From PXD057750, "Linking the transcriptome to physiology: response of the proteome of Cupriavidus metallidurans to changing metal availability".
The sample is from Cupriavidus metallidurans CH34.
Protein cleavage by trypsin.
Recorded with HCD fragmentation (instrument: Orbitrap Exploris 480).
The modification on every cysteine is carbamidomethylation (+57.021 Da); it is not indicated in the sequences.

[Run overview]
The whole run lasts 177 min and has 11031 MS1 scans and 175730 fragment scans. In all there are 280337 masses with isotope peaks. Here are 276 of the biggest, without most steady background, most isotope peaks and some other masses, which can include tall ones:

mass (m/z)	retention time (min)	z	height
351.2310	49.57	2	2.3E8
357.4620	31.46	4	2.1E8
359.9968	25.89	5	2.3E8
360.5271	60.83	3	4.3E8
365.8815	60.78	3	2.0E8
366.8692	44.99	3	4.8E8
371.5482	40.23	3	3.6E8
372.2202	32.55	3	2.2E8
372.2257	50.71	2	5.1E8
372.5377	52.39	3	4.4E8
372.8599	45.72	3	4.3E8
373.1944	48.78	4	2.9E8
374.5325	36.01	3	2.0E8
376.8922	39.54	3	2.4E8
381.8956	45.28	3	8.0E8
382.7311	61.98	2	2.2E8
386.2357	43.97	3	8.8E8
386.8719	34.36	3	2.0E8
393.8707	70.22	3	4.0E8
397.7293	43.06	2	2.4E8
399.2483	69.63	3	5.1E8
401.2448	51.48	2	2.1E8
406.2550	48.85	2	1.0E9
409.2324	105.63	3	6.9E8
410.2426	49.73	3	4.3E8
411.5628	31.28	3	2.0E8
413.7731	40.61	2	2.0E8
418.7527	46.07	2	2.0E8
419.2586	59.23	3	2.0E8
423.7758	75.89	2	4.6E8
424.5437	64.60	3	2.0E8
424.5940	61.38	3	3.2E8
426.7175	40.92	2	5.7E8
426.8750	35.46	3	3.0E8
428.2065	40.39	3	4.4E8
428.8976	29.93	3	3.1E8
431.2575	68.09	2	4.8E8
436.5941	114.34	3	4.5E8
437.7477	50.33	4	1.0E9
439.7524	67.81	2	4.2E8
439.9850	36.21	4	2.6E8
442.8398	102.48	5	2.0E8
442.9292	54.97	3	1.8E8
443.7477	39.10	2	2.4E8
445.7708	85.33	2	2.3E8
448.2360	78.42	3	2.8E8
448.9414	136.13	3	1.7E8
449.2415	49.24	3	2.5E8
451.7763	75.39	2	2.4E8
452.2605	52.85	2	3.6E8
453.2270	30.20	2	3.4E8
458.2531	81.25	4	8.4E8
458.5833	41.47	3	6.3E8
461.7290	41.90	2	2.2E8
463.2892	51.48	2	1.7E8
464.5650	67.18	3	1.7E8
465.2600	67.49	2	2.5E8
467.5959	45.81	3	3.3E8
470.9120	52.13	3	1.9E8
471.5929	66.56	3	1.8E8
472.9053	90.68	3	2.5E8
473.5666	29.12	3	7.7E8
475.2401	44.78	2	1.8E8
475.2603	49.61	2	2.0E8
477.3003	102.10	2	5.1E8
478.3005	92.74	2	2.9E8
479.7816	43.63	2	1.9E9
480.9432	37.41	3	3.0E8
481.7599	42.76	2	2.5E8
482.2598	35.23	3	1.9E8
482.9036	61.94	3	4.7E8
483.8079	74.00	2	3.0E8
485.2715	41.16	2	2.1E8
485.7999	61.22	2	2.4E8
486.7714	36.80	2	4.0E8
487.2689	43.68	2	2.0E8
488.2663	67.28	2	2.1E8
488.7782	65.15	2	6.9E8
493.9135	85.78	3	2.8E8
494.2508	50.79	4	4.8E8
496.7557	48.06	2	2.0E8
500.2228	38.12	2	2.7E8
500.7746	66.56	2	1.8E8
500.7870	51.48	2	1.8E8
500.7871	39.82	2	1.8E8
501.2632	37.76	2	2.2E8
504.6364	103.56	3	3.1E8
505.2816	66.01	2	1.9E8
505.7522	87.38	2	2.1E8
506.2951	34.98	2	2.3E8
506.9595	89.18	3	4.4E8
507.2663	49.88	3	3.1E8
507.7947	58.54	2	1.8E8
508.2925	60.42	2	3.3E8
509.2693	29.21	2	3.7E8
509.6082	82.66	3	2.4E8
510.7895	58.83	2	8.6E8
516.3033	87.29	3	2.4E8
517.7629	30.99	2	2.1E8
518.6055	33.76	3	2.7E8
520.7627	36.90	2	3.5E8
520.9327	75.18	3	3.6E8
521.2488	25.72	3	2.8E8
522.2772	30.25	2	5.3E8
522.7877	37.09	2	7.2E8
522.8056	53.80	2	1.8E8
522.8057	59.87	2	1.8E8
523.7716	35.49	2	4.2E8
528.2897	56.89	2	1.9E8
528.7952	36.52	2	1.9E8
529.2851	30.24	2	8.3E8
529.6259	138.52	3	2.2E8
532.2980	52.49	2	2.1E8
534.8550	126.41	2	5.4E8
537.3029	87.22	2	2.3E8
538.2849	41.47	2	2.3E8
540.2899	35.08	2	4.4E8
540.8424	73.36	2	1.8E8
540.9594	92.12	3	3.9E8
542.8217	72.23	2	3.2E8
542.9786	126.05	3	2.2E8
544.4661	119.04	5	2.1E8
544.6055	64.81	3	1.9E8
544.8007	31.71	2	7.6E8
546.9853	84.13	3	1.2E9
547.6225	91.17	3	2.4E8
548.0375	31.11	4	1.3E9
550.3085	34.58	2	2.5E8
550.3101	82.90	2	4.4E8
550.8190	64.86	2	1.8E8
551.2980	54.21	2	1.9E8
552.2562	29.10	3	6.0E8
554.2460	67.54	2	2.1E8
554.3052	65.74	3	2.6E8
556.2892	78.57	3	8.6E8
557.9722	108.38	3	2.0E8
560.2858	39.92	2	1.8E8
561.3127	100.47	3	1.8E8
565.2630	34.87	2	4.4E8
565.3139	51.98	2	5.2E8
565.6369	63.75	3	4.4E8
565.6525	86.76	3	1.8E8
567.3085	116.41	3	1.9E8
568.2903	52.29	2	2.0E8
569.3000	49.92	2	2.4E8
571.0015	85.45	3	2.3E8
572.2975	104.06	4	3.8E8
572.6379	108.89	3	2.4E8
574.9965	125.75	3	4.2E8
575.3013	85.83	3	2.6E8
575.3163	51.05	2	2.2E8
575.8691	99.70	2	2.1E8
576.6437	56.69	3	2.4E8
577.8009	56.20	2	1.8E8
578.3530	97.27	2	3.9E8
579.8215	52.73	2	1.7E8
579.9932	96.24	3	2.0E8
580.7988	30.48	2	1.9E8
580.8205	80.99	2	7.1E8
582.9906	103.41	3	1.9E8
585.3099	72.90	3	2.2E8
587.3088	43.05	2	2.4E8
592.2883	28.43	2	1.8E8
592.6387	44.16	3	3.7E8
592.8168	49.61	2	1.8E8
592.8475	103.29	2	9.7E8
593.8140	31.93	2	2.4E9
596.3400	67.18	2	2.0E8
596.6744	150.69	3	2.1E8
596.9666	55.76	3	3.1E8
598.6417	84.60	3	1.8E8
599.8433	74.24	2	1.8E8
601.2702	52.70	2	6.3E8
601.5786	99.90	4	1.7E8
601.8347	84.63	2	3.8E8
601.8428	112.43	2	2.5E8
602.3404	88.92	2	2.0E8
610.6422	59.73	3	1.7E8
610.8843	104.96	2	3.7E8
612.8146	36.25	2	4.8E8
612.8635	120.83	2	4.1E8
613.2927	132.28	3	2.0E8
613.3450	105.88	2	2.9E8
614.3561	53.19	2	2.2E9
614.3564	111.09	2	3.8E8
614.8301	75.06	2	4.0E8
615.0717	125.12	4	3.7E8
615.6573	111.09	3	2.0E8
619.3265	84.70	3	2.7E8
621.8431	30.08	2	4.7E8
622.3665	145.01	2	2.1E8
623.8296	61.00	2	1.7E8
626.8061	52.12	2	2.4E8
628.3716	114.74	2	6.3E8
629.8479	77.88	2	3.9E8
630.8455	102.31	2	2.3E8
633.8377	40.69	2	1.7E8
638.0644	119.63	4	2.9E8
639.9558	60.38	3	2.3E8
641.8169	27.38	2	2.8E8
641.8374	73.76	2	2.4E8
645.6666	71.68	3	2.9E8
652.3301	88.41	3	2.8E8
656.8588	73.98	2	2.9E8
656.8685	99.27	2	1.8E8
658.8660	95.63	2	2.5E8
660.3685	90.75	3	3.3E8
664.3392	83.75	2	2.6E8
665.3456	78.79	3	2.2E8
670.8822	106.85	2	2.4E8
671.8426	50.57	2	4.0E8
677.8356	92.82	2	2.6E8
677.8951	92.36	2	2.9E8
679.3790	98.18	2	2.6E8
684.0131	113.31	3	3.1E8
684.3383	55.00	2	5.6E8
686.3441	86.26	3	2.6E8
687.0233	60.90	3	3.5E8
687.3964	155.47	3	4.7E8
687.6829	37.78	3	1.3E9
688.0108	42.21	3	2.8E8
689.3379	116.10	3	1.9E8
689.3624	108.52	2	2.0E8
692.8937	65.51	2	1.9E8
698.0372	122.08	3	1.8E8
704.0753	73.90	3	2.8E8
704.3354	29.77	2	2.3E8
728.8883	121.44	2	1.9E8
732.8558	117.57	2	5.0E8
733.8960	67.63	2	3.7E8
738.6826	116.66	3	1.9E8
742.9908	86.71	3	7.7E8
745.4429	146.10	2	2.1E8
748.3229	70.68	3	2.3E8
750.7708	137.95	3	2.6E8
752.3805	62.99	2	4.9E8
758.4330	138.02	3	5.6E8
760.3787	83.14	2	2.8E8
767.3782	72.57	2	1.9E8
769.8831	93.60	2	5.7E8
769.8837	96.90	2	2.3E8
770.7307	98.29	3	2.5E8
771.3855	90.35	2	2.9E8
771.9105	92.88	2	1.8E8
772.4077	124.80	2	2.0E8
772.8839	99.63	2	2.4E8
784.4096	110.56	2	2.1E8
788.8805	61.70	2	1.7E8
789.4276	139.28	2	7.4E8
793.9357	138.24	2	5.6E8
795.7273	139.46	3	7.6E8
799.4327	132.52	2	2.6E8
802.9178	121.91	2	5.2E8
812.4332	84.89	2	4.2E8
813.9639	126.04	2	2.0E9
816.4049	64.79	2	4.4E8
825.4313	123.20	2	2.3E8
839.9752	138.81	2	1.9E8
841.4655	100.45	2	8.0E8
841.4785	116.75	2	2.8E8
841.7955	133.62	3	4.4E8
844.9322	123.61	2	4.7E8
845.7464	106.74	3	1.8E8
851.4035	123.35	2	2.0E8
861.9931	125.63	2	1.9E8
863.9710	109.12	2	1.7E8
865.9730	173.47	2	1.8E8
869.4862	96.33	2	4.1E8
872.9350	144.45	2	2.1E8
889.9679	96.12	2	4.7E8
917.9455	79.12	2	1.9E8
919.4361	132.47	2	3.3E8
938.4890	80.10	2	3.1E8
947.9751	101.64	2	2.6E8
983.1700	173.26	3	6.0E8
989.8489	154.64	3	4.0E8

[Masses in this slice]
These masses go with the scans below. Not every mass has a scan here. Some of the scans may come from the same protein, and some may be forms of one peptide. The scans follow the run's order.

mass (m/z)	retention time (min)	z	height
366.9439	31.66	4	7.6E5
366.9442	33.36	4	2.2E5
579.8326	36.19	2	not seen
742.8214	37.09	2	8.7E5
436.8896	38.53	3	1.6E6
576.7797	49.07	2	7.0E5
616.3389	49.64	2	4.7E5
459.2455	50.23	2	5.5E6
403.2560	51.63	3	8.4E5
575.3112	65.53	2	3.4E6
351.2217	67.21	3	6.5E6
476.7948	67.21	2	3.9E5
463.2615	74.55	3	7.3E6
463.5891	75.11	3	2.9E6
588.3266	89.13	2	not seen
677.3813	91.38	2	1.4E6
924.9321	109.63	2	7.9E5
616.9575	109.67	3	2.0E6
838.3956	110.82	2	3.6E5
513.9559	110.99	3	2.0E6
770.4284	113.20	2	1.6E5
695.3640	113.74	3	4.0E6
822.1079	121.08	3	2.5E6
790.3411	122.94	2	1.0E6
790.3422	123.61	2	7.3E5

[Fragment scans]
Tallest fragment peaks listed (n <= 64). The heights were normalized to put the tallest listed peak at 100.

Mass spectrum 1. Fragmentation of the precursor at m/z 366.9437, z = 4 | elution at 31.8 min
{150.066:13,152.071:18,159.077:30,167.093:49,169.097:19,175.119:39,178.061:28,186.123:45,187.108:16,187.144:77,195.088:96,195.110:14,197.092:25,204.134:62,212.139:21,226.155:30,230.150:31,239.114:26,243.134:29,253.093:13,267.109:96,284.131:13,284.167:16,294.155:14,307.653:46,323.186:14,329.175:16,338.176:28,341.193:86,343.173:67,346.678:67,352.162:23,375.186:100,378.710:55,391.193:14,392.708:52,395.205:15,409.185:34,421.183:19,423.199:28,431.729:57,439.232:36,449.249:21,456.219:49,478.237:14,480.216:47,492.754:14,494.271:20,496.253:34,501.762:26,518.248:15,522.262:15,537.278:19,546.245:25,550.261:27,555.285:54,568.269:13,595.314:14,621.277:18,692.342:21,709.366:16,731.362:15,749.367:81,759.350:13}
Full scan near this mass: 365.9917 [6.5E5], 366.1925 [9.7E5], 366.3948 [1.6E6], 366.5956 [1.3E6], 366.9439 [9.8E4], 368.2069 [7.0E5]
Fragment assignments:
175.119: y1 +R
439.232: y3 +YT
568.269: y4 +E
243.134: b4²⁺
307.653: b5²⁺ +E
343.173: b6²⁺ +A
392.708: b7²⁺ +V
449.249: b8²⁺ +L
550.261: y4-H2O
Candidates:
- RRGDEAVLEYTR: 0.99
Source protein: Histidinol dehydrogenase (hisD, Q1LIA6)

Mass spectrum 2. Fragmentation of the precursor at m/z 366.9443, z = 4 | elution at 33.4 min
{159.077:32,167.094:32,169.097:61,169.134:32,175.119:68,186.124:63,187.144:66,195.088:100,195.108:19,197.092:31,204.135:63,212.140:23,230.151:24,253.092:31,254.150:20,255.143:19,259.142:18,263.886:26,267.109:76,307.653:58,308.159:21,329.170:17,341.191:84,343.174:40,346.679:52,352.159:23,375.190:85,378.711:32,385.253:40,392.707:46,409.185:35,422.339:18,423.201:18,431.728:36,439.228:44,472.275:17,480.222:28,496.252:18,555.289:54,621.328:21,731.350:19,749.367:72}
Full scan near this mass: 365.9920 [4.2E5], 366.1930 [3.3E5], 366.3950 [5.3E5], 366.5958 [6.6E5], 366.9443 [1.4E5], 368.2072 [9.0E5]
The same precursor as scan 1, but 2 min later. Recurring here: that scan's b5²⁺, b6²⁺, b7²⁺, y1 and y3.
Fragment assignments:
175.119: y1 +R
439.228: y3 +YT
307.653: b5²⁺
343.174: b6²⁺ +A
392.707: b7²⁺ +V
259.142: y2-NH3
Candidates:
- RRGDEAVLEYTR: 0.90
Source protein: Histidinol dehydrogenase (hisD, Q1LIA6)

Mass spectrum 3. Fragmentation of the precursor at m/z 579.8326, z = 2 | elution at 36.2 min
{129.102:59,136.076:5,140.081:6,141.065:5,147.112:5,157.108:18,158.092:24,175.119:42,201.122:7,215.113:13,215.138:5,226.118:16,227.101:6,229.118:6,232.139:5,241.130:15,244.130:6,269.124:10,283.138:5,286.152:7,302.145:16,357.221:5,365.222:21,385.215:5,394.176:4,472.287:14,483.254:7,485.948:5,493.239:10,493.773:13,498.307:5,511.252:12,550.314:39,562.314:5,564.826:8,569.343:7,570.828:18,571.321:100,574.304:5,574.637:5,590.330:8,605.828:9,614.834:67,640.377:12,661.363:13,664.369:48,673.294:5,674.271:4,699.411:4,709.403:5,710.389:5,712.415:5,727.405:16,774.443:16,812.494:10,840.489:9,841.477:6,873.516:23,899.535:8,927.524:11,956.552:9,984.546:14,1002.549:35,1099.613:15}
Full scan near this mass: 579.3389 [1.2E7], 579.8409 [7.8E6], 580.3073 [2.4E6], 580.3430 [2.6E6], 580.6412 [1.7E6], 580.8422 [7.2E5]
Fragment assignments:
175.119: y1 +R
232.139: y2 +G
590.330: y6
661.363: y7 +A
774.443: y8 +I
873.516: y9 +V
1002.549: y10 +E
286.152: b2 +RE
385.215: b3 +V
498.307: b4 +I
569.343: b5 +A
640.377: b6 +A
727.405: b7 +S
840.489: b8 +L
927.524: b9 +S
984.546: b10 +G
157.108: y1-H2O
158.092: y1-NH3
215.113: y2-NH3
302.145: y3-NH3
269.124: b2-NH3
709.403: b7-H2O
710.389: b7-NH3
357.221: a3
699.411: a7
812.494: a8
899.535: a9
956.552: a10
570.828: precursor-H2O²⁺
571.321: precursor-NH3²⁺
201.122: internal SL
229.118: internal EV
Candidates:
- REVIAASLSGR: 0.99
Source protein: Histidinol dehydrogenase (hisD, Q1LIA6)

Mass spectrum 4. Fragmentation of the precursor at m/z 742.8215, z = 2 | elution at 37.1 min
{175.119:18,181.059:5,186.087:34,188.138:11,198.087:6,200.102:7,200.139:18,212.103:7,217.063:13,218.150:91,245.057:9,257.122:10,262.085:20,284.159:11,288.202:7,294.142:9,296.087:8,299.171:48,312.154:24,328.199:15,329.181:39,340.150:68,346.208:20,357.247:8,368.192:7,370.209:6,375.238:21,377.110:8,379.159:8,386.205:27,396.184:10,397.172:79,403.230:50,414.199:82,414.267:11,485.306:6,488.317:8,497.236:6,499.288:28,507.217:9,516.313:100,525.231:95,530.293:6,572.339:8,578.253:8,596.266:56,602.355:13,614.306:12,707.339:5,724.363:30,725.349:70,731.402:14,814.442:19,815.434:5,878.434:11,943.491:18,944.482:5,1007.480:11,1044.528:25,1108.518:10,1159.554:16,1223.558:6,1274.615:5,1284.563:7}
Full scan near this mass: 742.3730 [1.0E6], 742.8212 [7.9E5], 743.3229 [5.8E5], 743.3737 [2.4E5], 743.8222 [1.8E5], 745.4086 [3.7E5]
Fragment assignments:
175.119: y1 +R
288.202: y2 +I
375.238: y3 +S
488.317: y4 +L
602.355: y5 +N
731.402: y6 +E
878.434: y7 +M[+15.9949]
1007.480: y8 +E
1108.518: y9 +T
1223.558: y10 +D
262.085: b2 +M[+15.9949]N
377.110: b3 +D
814.442: y7-CH4SO
1044.528: y9-CH4SO
1159.554: y10-CH4SO
198.087: b2-CH4SO
245.057: b2-NH3
Candidates:
- M[+15.9949]NDTEM[+15.9949]ENLSIR: 0.90
Source protein: Histidinol dehydrogenase (hisD, Q1LIA6)

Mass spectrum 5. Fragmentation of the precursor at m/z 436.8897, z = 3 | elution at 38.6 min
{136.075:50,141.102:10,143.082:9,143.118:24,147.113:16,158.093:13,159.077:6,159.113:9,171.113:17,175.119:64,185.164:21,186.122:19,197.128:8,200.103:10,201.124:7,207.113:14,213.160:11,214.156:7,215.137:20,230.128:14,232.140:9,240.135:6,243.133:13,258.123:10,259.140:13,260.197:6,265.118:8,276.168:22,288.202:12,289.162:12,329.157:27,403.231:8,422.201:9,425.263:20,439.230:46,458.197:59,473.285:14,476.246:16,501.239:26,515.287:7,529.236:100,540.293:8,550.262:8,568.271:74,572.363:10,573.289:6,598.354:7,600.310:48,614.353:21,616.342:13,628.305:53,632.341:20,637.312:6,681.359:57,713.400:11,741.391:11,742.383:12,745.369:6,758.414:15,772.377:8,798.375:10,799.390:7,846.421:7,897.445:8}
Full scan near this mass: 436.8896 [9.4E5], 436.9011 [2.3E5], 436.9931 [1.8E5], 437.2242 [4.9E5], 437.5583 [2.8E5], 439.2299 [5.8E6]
Against scan 1, this peptide measures about 156.10 Da lighter. Recurring here: that scan's y1, y3 and y4. Moved by the same mass, divided by the ion's charge: that scan's b6²⁺ to 265.118 (b5²⁺ here).
Fragment assignments:
175.119: y1 +R
276.168: y2 +T
439.230: y3 +Y
568.271: y4 +E
681.359: y5 +L
329.157: b3 +RGD
458.197: b4 +E
529.236: b5 +A
265.118: b5²⁺
628.305: b6 +V
741.391: b7 +L
158.093: y1-NH3
259.140: y2-NH3
422.201: y3-NH3
550.262: y4-H2O
501.239: a5
600.310: a6
143.118: internal AV-CO
171.113: internal AV
185.164: internal VL-CO
213.160: internal VL
215.137: internal LE-CO
243.133: internal LE
136.075: imm(Y)
Candidates:
- RGDEAVLEYTR: 0.99
Source protein: Histidinol dehydrogenase (hisD, Q1LIA6)

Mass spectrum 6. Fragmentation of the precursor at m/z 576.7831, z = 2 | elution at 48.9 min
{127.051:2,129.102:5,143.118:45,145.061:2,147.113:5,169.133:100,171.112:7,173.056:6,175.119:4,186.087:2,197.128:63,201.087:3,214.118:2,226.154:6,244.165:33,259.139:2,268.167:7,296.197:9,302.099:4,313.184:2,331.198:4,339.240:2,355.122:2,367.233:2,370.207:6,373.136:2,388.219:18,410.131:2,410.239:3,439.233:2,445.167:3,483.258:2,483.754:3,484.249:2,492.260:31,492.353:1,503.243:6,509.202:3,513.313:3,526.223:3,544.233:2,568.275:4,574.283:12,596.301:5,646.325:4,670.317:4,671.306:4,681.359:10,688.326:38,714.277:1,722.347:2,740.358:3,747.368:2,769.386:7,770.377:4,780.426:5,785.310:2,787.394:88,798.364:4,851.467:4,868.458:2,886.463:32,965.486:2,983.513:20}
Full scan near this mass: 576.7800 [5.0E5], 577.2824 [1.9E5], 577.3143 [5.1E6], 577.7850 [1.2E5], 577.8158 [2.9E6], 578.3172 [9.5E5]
Relative to scan 5, the neutral mass is about 156.10 Da lighter. Shared peaks include scan 5's y1, y3, y4 and y5. Shifted by that mass: scan 5's b3 to 173.056 (b2 here), b4 to 302.099 (b3 here), b5 to 373.136 (b4 here).
Fragment assignments:
175.119: y1 +R
439.233: y3 +YT
568.275: y4 +E
681.359: y5 +L
780.426: y6 +V
851.467: y7 +A
173.056: b2 +GD
302.099: b3 +E
373.136: b4 +A
259.139: y2-NH3
355.122: b4-H2O
145.061: a2
Candidates:
- GDEAVLEYTR: 0.90
Source protein: Histidinol dehydrogenase (hisD, Q1LIA6)
Probably co-isolated: GLPVVNADGSPK, 2+, precursor 577.31. Ions: y1 147.113, b2 171.112, y2 244.165, b3 268.167, y3 331.198, b4 367.233, y4 388.219, y5 503.243, y6 574.283, y7 688.326, y8 787.394, y9 886.463, y10 983.513

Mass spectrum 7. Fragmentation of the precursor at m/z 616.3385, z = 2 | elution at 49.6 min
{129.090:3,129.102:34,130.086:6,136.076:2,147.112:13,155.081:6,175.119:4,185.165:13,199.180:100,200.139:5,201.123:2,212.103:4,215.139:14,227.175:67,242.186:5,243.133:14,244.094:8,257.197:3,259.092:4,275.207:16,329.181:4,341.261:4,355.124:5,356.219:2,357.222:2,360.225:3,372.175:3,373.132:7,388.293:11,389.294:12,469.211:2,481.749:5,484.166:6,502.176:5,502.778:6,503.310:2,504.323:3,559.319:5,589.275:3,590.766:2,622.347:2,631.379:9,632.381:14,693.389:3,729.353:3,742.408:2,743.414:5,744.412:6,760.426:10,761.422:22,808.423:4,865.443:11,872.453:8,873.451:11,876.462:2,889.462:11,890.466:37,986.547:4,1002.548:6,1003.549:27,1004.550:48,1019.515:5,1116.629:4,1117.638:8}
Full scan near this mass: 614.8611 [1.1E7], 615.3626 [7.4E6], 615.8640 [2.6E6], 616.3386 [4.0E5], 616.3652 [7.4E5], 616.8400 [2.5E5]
Fragment assignments:
147.112: y1 +K
360.225: y4 +AAA
693.389: y7 +AYV
808.423: y8 +N[+0.9840]
865.443: y9 +G
481.749: y10²⁺ +P
1019.515: y11 +G
872.453: b9
129.102: y1-H2O
130.086: y1-NH3
200.139: y2-H2O
201.123: y2-NH3
185.165: a2
242.186: a3
136.076: imm(Y)
Candidates:
- IVGPGN[+0.9840]AYVAAAK: 0.90
Source protein: Histidinol dehydrogenase (hisD, Q1LIA6)

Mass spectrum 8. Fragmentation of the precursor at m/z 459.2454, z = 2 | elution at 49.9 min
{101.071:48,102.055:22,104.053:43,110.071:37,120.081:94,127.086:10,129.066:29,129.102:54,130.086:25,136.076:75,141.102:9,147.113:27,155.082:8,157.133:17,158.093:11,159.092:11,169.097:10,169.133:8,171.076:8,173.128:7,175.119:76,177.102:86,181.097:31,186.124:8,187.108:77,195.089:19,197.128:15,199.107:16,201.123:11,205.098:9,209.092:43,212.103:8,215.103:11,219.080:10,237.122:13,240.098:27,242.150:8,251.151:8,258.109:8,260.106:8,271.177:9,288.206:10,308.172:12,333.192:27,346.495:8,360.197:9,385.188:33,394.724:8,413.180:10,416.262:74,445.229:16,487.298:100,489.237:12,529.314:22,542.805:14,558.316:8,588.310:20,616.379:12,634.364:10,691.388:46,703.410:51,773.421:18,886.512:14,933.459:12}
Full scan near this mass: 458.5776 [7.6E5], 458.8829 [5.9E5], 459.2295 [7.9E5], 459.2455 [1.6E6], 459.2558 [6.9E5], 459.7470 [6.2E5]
Fragment assignments:
175.119: y1 +R
288.206: y2 +L
416.262: y4 +GA
487.298: y5 +A
634.364: y6 +F
691.388: y7 +G
394.724: y8²⁺ +P
158.093: y1-NH3
271.177: y2-NH3
209.092: b2-H2O
413.180: b4-H2O
102.055: a1
199.107: a2
242.150: internal GAL
120.081: imm(F)
Candidates:
- EPGFAGALR: 0.99
Source protein: Histidinol dehydrogenase (hisD, Q1LIA6)

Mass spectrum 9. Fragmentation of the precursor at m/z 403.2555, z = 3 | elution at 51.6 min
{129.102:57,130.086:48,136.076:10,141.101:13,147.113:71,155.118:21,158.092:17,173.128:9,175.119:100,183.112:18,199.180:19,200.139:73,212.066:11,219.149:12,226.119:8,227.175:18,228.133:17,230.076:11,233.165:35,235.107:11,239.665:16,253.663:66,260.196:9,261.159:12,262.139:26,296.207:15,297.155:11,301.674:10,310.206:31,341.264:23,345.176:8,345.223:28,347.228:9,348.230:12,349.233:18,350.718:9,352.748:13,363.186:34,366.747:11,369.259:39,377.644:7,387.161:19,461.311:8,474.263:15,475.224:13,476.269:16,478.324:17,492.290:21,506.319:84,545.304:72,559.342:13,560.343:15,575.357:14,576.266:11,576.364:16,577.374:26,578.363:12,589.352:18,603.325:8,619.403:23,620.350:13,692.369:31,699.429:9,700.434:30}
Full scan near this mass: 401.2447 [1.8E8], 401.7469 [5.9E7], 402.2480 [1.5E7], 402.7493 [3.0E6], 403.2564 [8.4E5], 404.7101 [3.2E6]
Fragment assignments:
147.113: y1 +K
262.139: y2 +D
363.186: y3 +T
476.269: y4 +L
589.352: y5 +L
369.259: b3 +RVI
506.319: b4 +H
253.663: b4²⁺
619.403: b5 +L
310.206: b5²⁺
366.747: b6²⁺ +L
129.102: y1-H2O
130.086: y1-NH3
345.176: y3-H2O
341.264: a3
478.324: a4
Candidates:
- RVIHLLLTDK: 0.99
Source protein: Transcriptional regulator (Rmet_3884, Q1LGH4)

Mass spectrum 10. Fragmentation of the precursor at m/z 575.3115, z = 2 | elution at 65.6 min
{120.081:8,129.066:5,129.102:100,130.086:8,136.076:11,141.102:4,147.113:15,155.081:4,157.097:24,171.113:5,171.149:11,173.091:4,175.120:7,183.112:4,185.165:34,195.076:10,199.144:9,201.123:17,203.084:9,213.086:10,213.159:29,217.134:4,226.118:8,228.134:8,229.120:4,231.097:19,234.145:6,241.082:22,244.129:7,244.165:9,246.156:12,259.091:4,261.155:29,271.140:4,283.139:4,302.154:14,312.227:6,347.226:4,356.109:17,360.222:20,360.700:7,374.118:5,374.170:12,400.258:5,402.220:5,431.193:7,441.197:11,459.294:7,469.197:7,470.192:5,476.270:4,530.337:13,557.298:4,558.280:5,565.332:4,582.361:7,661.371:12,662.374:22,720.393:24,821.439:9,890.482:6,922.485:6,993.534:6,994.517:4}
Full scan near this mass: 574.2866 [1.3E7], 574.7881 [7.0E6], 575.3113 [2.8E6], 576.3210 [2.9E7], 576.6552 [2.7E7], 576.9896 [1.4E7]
Fragment assignments:
147.113: y1 +K
234.145: y2 +S
347.226: y3 +I
476.270: y4 +E
720.393: y6 +PF
360.700: y6²⁺
821.439: y7 +T
922.485: y8 +T
993.534: y9 +A
157.097: b2 +GV
228.134: b3 +A
130.086: y1-NH3
402.220: y7-H2O²⁺
129.102: a2
374.170: internal PFE
120.081: imm(F)
Candidates:
- GVATTPFEISK: 0.99
Source protein: Transcriptional regulator (Rmet_3884, Q1LGH4)
Probably co-isolated: EEDIMAVVNK, 2+, precursor 574.29. Ions: b2 259.091, y2 261.155, y3 360.222, b3 374.118, y4 459.294, y6 661.371

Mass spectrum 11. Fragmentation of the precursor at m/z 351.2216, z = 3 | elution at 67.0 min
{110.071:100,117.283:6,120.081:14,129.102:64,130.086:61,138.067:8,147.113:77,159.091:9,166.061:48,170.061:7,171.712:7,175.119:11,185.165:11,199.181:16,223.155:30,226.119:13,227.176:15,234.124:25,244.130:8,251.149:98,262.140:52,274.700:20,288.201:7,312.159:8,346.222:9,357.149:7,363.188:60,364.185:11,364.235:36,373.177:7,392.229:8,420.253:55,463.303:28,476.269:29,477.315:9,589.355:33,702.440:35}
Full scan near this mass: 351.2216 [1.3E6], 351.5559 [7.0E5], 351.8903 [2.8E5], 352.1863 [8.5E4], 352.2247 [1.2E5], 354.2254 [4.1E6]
Compared with scan 9, the neutral mass is about 156.10 Da lighter. Recurring here: that scan's y1, y2, y3, y4 and y5. Shifted by that mass: that scan's b5 to 463.303 (b4 here).
Fragment assignments:
147.113: y1 +K
262.140: y2 +D
363.188: y3 +T
476.269: y4 +L
589.355: y5 +L
702.440: y6 +L
420.253: y7²⁺ +H
463.303: b4
129.102: y1-H2O
130.086: y1-NH3
244.130: y2-H2O
185.165: a2
199.181: internal LL-CO
223.155: internal IH-CO
227.176: internal LL
251.149: internal IH
364.235: internal IHL
477.315: internal IHLL
110.071: imm(H)
Candidates:
- VIHLLLTDK: 0.99
Source protein: Transcriptional regulator (Rmet_3884, Q1LGH4)

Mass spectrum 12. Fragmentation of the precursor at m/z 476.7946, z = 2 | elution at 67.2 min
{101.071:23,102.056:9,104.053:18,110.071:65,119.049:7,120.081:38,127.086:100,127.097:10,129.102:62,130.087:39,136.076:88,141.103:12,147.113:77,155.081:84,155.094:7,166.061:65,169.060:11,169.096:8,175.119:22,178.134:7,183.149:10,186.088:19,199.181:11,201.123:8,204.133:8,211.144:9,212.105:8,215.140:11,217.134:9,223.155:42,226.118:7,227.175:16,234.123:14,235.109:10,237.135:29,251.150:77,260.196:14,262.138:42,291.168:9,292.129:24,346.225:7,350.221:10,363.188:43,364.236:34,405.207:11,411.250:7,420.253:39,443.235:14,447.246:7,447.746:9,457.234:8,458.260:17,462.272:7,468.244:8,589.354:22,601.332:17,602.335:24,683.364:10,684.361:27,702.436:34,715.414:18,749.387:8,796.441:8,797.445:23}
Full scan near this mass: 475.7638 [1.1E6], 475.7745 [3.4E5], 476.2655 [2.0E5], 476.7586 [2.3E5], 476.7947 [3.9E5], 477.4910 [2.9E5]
Against scan 11, this peptide measures about 99.07 Da lighter. The two peak together, so the shorter may have broken off the longer in the ion source. The peaks in common include that scan's y1, y2, y3, y5, y6 and y7²⁺. Moved by the same mass: that scan's b4 to 364.236 (b3 here).
Fragment assignments:
147.113: y1 +K
262.138: y2 +D
363.188: y3 +T
589.354: y5 +LL
702.436: y6 +L
420.253: y7²⁺ +H
251.150: b2 +IH
364.236: b3 +L
346.225: b6²⁺ +LLT
129.102: y1-H2O
130.087: y1-NH3
458.260: y4-H2O
411.250: y7-H2O²⁺
223.155: a2
110.071: imm(H)
Candidates:
- IHLLLTDK: 0.99
Source protein: Transcriptional regulator (Rmet_3884, Q1LGH4)

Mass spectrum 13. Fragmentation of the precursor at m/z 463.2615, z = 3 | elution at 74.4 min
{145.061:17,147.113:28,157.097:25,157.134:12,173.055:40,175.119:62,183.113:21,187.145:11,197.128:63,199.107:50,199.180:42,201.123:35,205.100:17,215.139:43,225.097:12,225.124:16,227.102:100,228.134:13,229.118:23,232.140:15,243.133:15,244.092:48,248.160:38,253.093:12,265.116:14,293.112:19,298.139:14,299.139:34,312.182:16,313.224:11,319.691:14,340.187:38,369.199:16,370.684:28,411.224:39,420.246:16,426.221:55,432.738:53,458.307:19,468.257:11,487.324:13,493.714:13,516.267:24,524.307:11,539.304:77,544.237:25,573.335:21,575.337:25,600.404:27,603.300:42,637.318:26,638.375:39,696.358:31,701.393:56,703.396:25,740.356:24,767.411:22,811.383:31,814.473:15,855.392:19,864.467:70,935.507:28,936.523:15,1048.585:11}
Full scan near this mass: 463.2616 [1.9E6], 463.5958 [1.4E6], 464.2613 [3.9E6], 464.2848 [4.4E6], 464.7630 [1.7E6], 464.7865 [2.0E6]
Fragment assignments:
175.119: y1 +R
312.182: y2 +H
426.221: y3 +N
539.304: y4 +L
638.375: y5 +V
319.691: y5²⁺
767.411: y6 +E
864.467: y7 +P
432.738: y7²⁺
935.507: y8 +A
468.257: y8²⁺
1048.585: y9 +I
340.187: b3 +IPE
524.307: b5 +IA
205.100: y3-NH3²⁺
298.139: internal APE
411.224: internal PEIA
637.318: internal PEIAPE
Candidates:
- IPEIAPEVLNHR: 0.99
Source protein: Transcriptional regulator (Rmet_3884, Q1LGH4)

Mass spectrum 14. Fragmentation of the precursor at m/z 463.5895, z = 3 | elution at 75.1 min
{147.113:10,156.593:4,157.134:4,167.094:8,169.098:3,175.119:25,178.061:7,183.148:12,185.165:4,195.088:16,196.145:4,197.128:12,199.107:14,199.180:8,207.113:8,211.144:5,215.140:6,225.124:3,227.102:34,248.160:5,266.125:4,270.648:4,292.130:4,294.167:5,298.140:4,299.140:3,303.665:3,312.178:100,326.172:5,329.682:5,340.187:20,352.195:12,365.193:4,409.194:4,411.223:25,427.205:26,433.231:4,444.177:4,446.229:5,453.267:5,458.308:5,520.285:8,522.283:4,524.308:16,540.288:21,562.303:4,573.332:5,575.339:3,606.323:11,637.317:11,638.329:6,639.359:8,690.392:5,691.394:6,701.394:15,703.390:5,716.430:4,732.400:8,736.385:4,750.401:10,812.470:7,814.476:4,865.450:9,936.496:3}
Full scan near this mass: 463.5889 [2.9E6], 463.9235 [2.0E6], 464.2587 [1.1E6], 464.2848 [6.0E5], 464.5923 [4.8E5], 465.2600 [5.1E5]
Compared with scan 13, the neutral mass is about 0.98 Da heavier. Shared peaks include scan 13's b3, b5, y1 and y2. Moved by the same mass, divided by the ion's charge: that scan's y3 to 427.205, y4 to 540.288, y5 to 639.359, y7 to 865.450, y7²⁺ to 433.231.
Fragment assignments:
175.119: y1 +R
312.178: y2 +H
156.593: y2²⁺
427.205: y3 +N[+0.9840]
540.288: y4 +L
270.648: y4²⁺
639.359: y5 +V
865.450: y7 +PE
433.231: y7²⁺
936.496: y8 +A
211.144: b2 +IP
340.187: b3 +E
453.267: b4 +I
524.308: b5 +A
750.401: b7 +PE
294.167: y2-H2O
409.194: y3-H2O
732.400: b7-H2O
183.148: a2
169.098: internal AP
199.107: internal PE-CO
227.102: internal PE
298.140: internal APE
326.172: internal PEV
411.223: internal PEIA
637.317: internal PEIAPE
Candidates:
- IPEIAPEVLN[+0.9840]HR: 0.99
Source protein: Transcriptional regulator (Rmet_3884, Q1LGH4)

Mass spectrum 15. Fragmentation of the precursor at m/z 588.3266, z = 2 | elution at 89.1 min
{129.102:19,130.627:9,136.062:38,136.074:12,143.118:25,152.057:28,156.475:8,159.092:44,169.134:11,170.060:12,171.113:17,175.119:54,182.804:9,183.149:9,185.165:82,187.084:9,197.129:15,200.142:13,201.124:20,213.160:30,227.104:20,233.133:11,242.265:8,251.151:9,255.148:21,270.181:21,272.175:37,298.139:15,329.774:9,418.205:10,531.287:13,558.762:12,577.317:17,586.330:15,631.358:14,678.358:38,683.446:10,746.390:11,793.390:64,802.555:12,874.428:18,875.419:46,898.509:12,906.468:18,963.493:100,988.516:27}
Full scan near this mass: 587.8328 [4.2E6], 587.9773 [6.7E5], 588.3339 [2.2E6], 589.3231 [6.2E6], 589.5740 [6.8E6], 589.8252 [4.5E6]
Fragment assignments:
175.119: y1 +R
577.317: y5
678.358: y6 +T
793.390: y7 +D
906.468: y8 +I
963.493: y9 +G
213.160: b2 +VL
270.181: b3 +G
185.165: a2
143.118: internal LG-CO
171.113: internal LG
Candidates:
- VLGIDTGLMTR: 0.99
Source protein: Transcriptional regulator (Rmet_3884, Q1LGH4)

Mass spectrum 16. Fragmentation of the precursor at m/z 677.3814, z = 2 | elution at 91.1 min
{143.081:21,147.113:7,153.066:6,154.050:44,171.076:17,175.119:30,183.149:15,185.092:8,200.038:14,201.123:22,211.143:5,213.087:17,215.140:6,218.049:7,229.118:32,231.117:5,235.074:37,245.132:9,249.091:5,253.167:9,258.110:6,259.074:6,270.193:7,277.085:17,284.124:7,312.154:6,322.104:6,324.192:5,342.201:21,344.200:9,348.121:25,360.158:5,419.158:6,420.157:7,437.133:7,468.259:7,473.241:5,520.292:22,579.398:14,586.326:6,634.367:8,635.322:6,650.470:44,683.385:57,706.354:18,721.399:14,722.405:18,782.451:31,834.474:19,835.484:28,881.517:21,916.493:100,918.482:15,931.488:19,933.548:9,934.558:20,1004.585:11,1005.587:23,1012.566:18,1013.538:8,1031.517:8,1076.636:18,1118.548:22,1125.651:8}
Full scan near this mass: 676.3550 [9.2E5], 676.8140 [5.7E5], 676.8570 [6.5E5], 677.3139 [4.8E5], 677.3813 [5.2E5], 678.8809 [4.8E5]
Fragment assignments:
175.119: y1 +R
586.326: y6
683.385: y7 +P
782.451: y8 +V
881.517: y9 +V
1012.566: y10 +M
1125.651: y11 +I
229.118: b2 +EV
342.201: b3 +I
473.241: b4 +M
468.259: y5-NH3
324.192: b3-H2O
201.123: a2
344.200: internal VIM
Candidates:
- EVIMVVPTPGGVR: 0.99
Source protein: Histidinol dehydrogenase (hisD, Q1LIA6)
Probably co-isolated: SM[+15.9949]SDPIADMLTR, 2+, precursor 676.81. Ions: b2 235.074, b3 322.104, b4 437.133, y4 520.292, y6 706.354, y8 916.493, y9 1031.517, y10 1118.548

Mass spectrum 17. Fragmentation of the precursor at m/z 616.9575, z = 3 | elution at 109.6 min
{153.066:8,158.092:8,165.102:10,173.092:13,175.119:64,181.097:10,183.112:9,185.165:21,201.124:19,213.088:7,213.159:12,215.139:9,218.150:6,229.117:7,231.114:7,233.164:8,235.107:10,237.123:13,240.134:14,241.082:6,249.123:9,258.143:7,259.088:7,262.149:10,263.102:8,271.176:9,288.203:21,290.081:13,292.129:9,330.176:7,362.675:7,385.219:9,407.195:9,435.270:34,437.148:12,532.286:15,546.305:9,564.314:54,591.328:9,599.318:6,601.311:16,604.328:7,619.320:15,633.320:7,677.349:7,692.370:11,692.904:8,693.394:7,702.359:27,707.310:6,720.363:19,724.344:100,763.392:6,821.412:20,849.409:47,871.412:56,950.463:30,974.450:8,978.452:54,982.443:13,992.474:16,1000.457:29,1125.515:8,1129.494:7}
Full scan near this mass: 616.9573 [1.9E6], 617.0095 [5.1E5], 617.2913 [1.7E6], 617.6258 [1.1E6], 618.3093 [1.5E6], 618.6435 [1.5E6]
Fragment assignments:
175.119: y1 +R
288.203: y2 +L
435.270: y3 +F
564.314: y4 +E
724.344: y5 +C
362.675: y5²⁺
871.412: y6 +F
1000.457: y7 +E
1129.494: y8 +E
385.219: b3 +LRD
532.286: b4 +F
619.320: b5 +S
720.363: b6 +T
849.409: b7 +E
978.452: b8 +E
1125.515: b9 +F
158.092: y1-NH3
271.176: y2-NH3
546.305: y4-H2O
707.310: y5-NH3
982.443: y7-H2O
601.311: b5-H2O
702.359: b6-H2O
591.328: a5
692.370: a6
821.412: a7
950.463: a8
235.107: internal FS
263.102: internal DF
290.081: internal CE
437.148: internal EFC
Candidates:
- LRDFSTEEFCEFLR: 0.99
Source protein: Transcriptional regulator (Rmet_3884, Q1LGH4)

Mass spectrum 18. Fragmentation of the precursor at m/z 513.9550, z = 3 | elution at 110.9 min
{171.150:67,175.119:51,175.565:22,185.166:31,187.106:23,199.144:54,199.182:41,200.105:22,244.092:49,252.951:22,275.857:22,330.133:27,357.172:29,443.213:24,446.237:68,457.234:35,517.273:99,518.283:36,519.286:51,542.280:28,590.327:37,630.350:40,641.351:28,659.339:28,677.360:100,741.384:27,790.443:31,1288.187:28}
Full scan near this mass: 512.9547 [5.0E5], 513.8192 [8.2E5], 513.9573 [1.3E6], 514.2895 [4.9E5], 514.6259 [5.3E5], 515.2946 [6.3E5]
Fragment assignments:
175.119: y1 +R
446.237: y4 +GVD
517.273: y5 +A
630.350: y6 +I
244.092: b2 +NE
357.172: b3 +L
741.384: y7-NH3
Candidates:
- NELVLAAAQIAGVDR: 0.90
Source protein: Histidinol dehydrogenase (hisD, Q1LIA6)

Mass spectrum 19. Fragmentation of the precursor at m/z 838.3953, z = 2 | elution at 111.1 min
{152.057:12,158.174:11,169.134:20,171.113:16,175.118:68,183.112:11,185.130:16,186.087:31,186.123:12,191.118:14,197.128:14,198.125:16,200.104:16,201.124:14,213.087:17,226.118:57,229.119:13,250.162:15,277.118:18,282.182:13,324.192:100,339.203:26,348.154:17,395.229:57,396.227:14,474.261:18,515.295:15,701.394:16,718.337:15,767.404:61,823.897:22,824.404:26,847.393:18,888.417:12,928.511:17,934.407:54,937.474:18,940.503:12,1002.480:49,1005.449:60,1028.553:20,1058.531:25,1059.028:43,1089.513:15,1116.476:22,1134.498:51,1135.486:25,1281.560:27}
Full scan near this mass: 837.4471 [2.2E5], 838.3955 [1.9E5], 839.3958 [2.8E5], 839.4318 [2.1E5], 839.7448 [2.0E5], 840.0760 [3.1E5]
Fragment assignments:
175.118: y1 +R
474.261: y4 +AID
718.337: y6 +DE
934.407: y8 +SE
1005.449: y9 +A
1134.498: y10 +E
1281.560: y11 +F
324.192: b3 +[-17.0265]-QVL
395.229: b4 +A
1116.476: y10-H2O
183.112: a2
348.154: internal AFE
Candidates:
- [-17.0265]-QVLAFEASEDEAIDR: 0.99
Source protein: Histidinol dehydrogenase (hisD, Q1LIA6)

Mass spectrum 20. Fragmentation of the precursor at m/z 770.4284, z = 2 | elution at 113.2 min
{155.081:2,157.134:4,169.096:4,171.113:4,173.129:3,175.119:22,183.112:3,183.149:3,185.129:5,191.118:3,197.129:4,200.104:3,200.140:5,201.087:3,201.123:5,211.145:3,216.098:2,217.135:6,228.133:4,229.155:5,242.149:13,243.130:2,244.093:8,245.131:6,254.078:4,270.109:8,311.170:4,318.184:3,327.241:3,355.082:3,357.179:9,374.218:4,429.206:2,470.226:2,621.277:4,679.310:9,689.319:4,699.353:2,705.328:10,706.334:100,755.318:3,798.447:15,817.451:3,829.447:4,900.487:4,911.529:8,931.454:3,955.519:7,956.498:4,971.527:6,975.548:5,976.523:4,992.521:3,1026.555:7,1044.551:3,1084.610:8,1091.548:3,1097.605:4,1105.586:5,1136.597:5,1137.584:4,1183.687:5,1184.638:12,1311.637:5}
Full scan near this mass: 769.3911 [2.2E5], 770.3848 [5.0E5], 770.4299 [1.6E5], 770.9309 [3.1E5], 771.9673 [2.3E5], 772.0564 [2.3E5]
Same neutral mass as scan 18, at another charge, but 2 min later. Recurring here: that scan's b2, b3 and y1.
Fragment assignments:
175.119: y1 +R
829.447: y8
900.487: y9 +A
971.527: y10 +A
1084.610: y11 +L
1183.687: y12 +V
244.093: b2 +NE
357.179: b3 +L
429.206: y4-NH3
216.098: a2
Candidates:
- NELVLAAAQIAGVDR: 0.99
Source protein: Histidinol dehydrogenase (hisD, Q1LIA6)

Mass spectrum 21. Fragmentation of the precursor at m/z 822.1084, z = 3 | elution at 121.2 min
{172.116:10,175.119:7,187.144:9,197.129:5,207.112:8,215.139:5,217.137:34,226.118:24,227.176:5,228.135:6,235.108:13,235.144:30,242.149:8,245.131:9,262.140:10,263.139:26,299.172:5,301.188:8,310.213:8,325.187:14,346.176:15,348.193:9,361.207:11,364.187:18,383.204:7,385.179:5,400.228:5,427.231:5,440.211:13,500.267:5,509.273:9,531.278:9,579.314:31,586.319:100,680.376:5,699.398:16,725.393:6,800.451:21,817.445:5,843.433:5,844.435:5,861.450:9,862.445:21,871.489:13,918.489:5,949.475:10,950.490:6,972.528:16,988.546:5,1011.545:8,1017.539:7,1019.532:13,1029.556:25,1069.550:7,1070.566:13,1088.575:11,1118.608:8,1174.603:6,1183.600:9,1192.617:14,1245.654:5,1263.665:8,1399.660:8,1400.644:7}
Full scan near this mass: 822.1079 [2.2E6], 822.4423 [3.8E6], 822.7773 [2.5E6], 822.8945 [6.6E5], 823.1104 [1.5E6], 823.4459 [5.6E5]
Fragment assignments:
262.140: y2 +DK
361.207: y3 +V
586.319: y5 +PQ
699.398: y6 +L
800.451: y7 +T
871.489: y8 +A
972.528: y9 +T
1029.556: y10 +G
1192.617: y11 +Y
1263.665: y12 +A
263.139: b2 +VY
364.187: b3 +T
861.450: b9
1017.539: b11 +VG
1088.575: b12 +A
1011.545: y10-H2O
1174.603: y11-H2O
1245.654: y12-H2O
245.131: b2-H2O
346.176: b3-H2O
843.433: b9-H2O
1070.566: b12-H2O
235.144: a2
187.144: internal TI-CO
197.129: internal TI-H2O
207.112: internal AY-CO
215.139: internal TI
226.118: internal PQ
228.135: internal QV
235.108: internal AY
242.149: internal GAL
299.172: internal QAV
325.187: internal PQV
348.193: internal LAY
440.211: internal PQVD
844.435: b9-H2O iso1
Candidates:
- VYTIGGAQAVGALAYGTATLPQVDK: 0.99
Source protein: Histidinol dehydrogenase (hisD, Q1LIA6)

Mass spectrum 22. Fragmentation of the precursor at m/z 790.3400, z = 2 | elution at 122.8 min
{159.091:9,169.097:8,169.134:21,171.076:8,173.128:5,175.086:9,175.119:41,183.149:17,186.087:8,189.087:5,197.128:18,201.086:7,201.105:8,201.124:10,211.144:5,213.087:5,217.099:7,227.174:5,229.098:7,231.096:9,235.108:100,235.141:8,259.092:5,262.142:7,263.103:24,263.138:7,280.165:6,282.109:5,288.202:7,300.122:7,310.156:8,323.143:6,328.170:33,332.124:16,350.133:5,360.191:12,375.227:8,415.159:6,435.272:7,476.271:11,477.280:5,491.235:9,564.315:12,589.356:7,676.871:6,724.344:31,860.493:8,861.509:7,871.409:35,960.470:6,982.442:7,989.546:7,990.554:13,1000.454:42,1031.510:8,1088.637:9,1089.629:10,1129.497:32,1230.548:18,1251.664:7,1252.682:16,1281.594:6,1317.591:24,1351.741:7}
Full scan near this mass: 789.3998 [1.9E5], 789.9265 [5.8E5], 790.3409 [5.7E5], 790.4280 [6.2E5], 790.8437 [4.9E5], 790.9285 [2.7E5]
Compared with scan 17, the neutral mass is about 269.19 Da lighter. Shared peaks include scan 17's y1, y2, y3, y4, y5, y6, y7 and y8. Moved by the same mass: scan 17's b4 to 263.103 (b2 here), b5 to 350.133 (b3 here).
Fragment assignments:
175.119: y1 +R
288.202: y2 +L
435.272: y3 +F
564.315: y4 +E
724.344: y5 +C
871.409: y6 +F
1000.454: y7 +E
1129.497: y8 +E
1230.548: y9 +T
263.103: b2 +DF
350.133: b3 +S
982.442: y7-H2O
332.124: b3-H2O
235.108: a2
171.076: internal ST-H2O
189.087: internal ST
213.087: internal TE-H2O
231.096: internal TE
259.092: internal EE
Candidates:
- DFSTEEFCEFLR: 0.99
Source protein: Transcriptional regulator (Rmet_3884, Q1LGH4)
Probably co-isolated: MPVYVEASILTLDK, 2+, precursor 789.93. Ions: y2 262.142, b3 328.170, y3 375.227, y4 476.271, b4 491.235, y5 589.356, y9 989.546

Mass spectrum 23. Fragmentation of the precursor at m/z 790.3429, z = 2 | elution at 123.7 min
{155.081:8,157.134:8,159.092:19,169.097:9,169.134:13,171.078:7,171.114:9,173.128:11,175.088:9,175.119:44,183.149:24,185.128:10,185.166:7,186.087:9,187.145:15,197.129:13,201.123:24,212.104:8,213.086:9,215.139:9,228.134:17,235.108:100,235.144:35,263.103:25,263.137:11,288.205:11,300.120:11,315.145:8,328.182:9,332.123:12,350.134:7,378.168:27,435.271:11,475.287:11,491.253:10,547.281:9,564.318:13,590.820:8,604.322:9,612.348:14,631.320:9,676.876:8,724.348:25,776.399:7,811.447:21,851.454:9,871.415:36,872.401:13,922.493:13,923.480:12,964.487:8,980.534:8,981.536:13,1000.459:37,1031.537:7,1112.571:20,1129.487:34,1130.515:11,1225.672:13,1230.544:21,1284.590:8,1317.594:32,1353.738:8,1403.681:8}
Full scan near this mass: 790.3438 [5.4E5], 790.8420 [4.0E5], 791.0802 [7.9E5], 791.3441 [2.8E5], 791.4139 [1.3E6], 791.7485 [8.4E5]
Same precursor as scan 22. Shared peaks include that scan's y2, y3, y4, y5, y6, y7, y8 and y9.
Fragment assignments:
175.119: y1 +R
288.205: y2 +L
435.271: y3 +F
564.318: y4 +E
724.348: y5 +C
871.415: y6 +F
1000.459: y7 +E
1129.487: y8 +E
1230.544: y9 +T
1317.594: y10 +S
263.103: b2 +DF
350.134: b3 +S
547.281: y4-NH3
332.123: b3-H2O
235.108: a2
Candidates:
- DFSTEEFCEFLR: 0.99
Source protein: Transcriptional regulator (Rmet_3884, Q1LGH4)
Probably co-isolated: YVDLVNQWQIMAVAQHGVTAK, 3+, precursor 791.08. Ions: b2 263.137, b3 378.168, y5 475.287, b4 491.253, y6 612.348, y8 811.447, y12 1225.672, y13 1353.738

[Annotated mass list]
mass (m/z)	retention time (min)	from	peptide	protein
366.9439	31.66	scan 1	RRGDEAVLEYTR	hisD
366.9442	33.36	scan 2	RRGDEAVLEYTR	hisD
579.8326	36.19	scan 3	REVIAASLSGR	hisD
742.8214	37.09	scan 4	M[+15.9949]NDTEM[+15.9949]ENLSIR	hisD
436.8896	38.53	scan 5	RGDEAVLEYTR	hisD
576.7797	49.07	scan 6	GDEAVLEYTR	hisD
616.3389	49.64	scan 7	IVGPGN[+0.9840]AYVAAAK	hisD
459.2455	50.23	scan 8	EPGFAGALR	hisD
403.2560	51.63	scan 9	RVIHLLLTDK	Transcriptional regulator (Q1LGH4)
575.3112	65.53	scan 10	GVATTPFEISK	Transcriptional regulator (Q1LGH4)
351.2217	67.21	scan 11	VIHLLLTDK	Transcriptional regulator (Q1LGH4)
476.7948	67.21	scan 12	IHLLLTDK	Transcriptional regulator (Q1LGH4)
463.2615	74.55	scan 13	IPEIAPEVLNHR	Transcriptional regulator (Q1LGH4)
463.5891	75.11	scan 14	IPEIAPEVLN[+0.9840]HR	Transcriptional regulator (Q1LGH4)
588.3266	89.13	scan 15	VLGIDTGLMTR	Transcriptional regulator (Q1LGH4)
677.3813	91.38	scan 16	EVIMVVPTPGGVR	hisD
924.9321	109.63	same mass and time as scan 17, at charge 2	LRDFSTEEFCEFLR	Transcriptional regulator (Q1LGH4)
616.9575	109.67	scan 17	LRDFSTEEFCEFLR	Transcriptional regulator (Q1LGH4)
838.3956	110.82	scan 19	[-17.0265]-QVLAFEASEDEAIDR	hisD
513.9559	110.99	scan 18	NELVLAAAQIAGVDR	hisD
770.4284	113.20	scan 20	NELVLAAAQIAGVDR	hisD
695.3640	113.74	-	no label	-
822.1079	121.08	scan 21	VYTIGGAQAVGALAYGTATLPQVDK	hisD
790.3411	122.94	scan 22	DFSTEEFCEFLR	Transcriptional regulator (Q1LGH4)
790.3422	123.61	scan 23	DFSTEEFCEFLR	Transcriptional regulator (Q1LGH4)

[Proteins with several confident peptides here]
- Scans 1, 2, 3, 4, 5, 6, 7, 8, 16, 18, 19, 20 and 21: 11 peptides of Histidinol dehydrogenase (hisD, Q1LIA6). These scans cover residues 1-12, 18-41, 52-63, 170-235 and 309-319 of its 444 residues.
- Scans 9, 10, 11, 12, 13, 14, 15, 17, 22 and 23: 8 peptides of Transcriptional regulator (Rmet_3884, Q1LGH4). These scans cover residues 84-105, 126-135 and 143-168 of its 177 residues.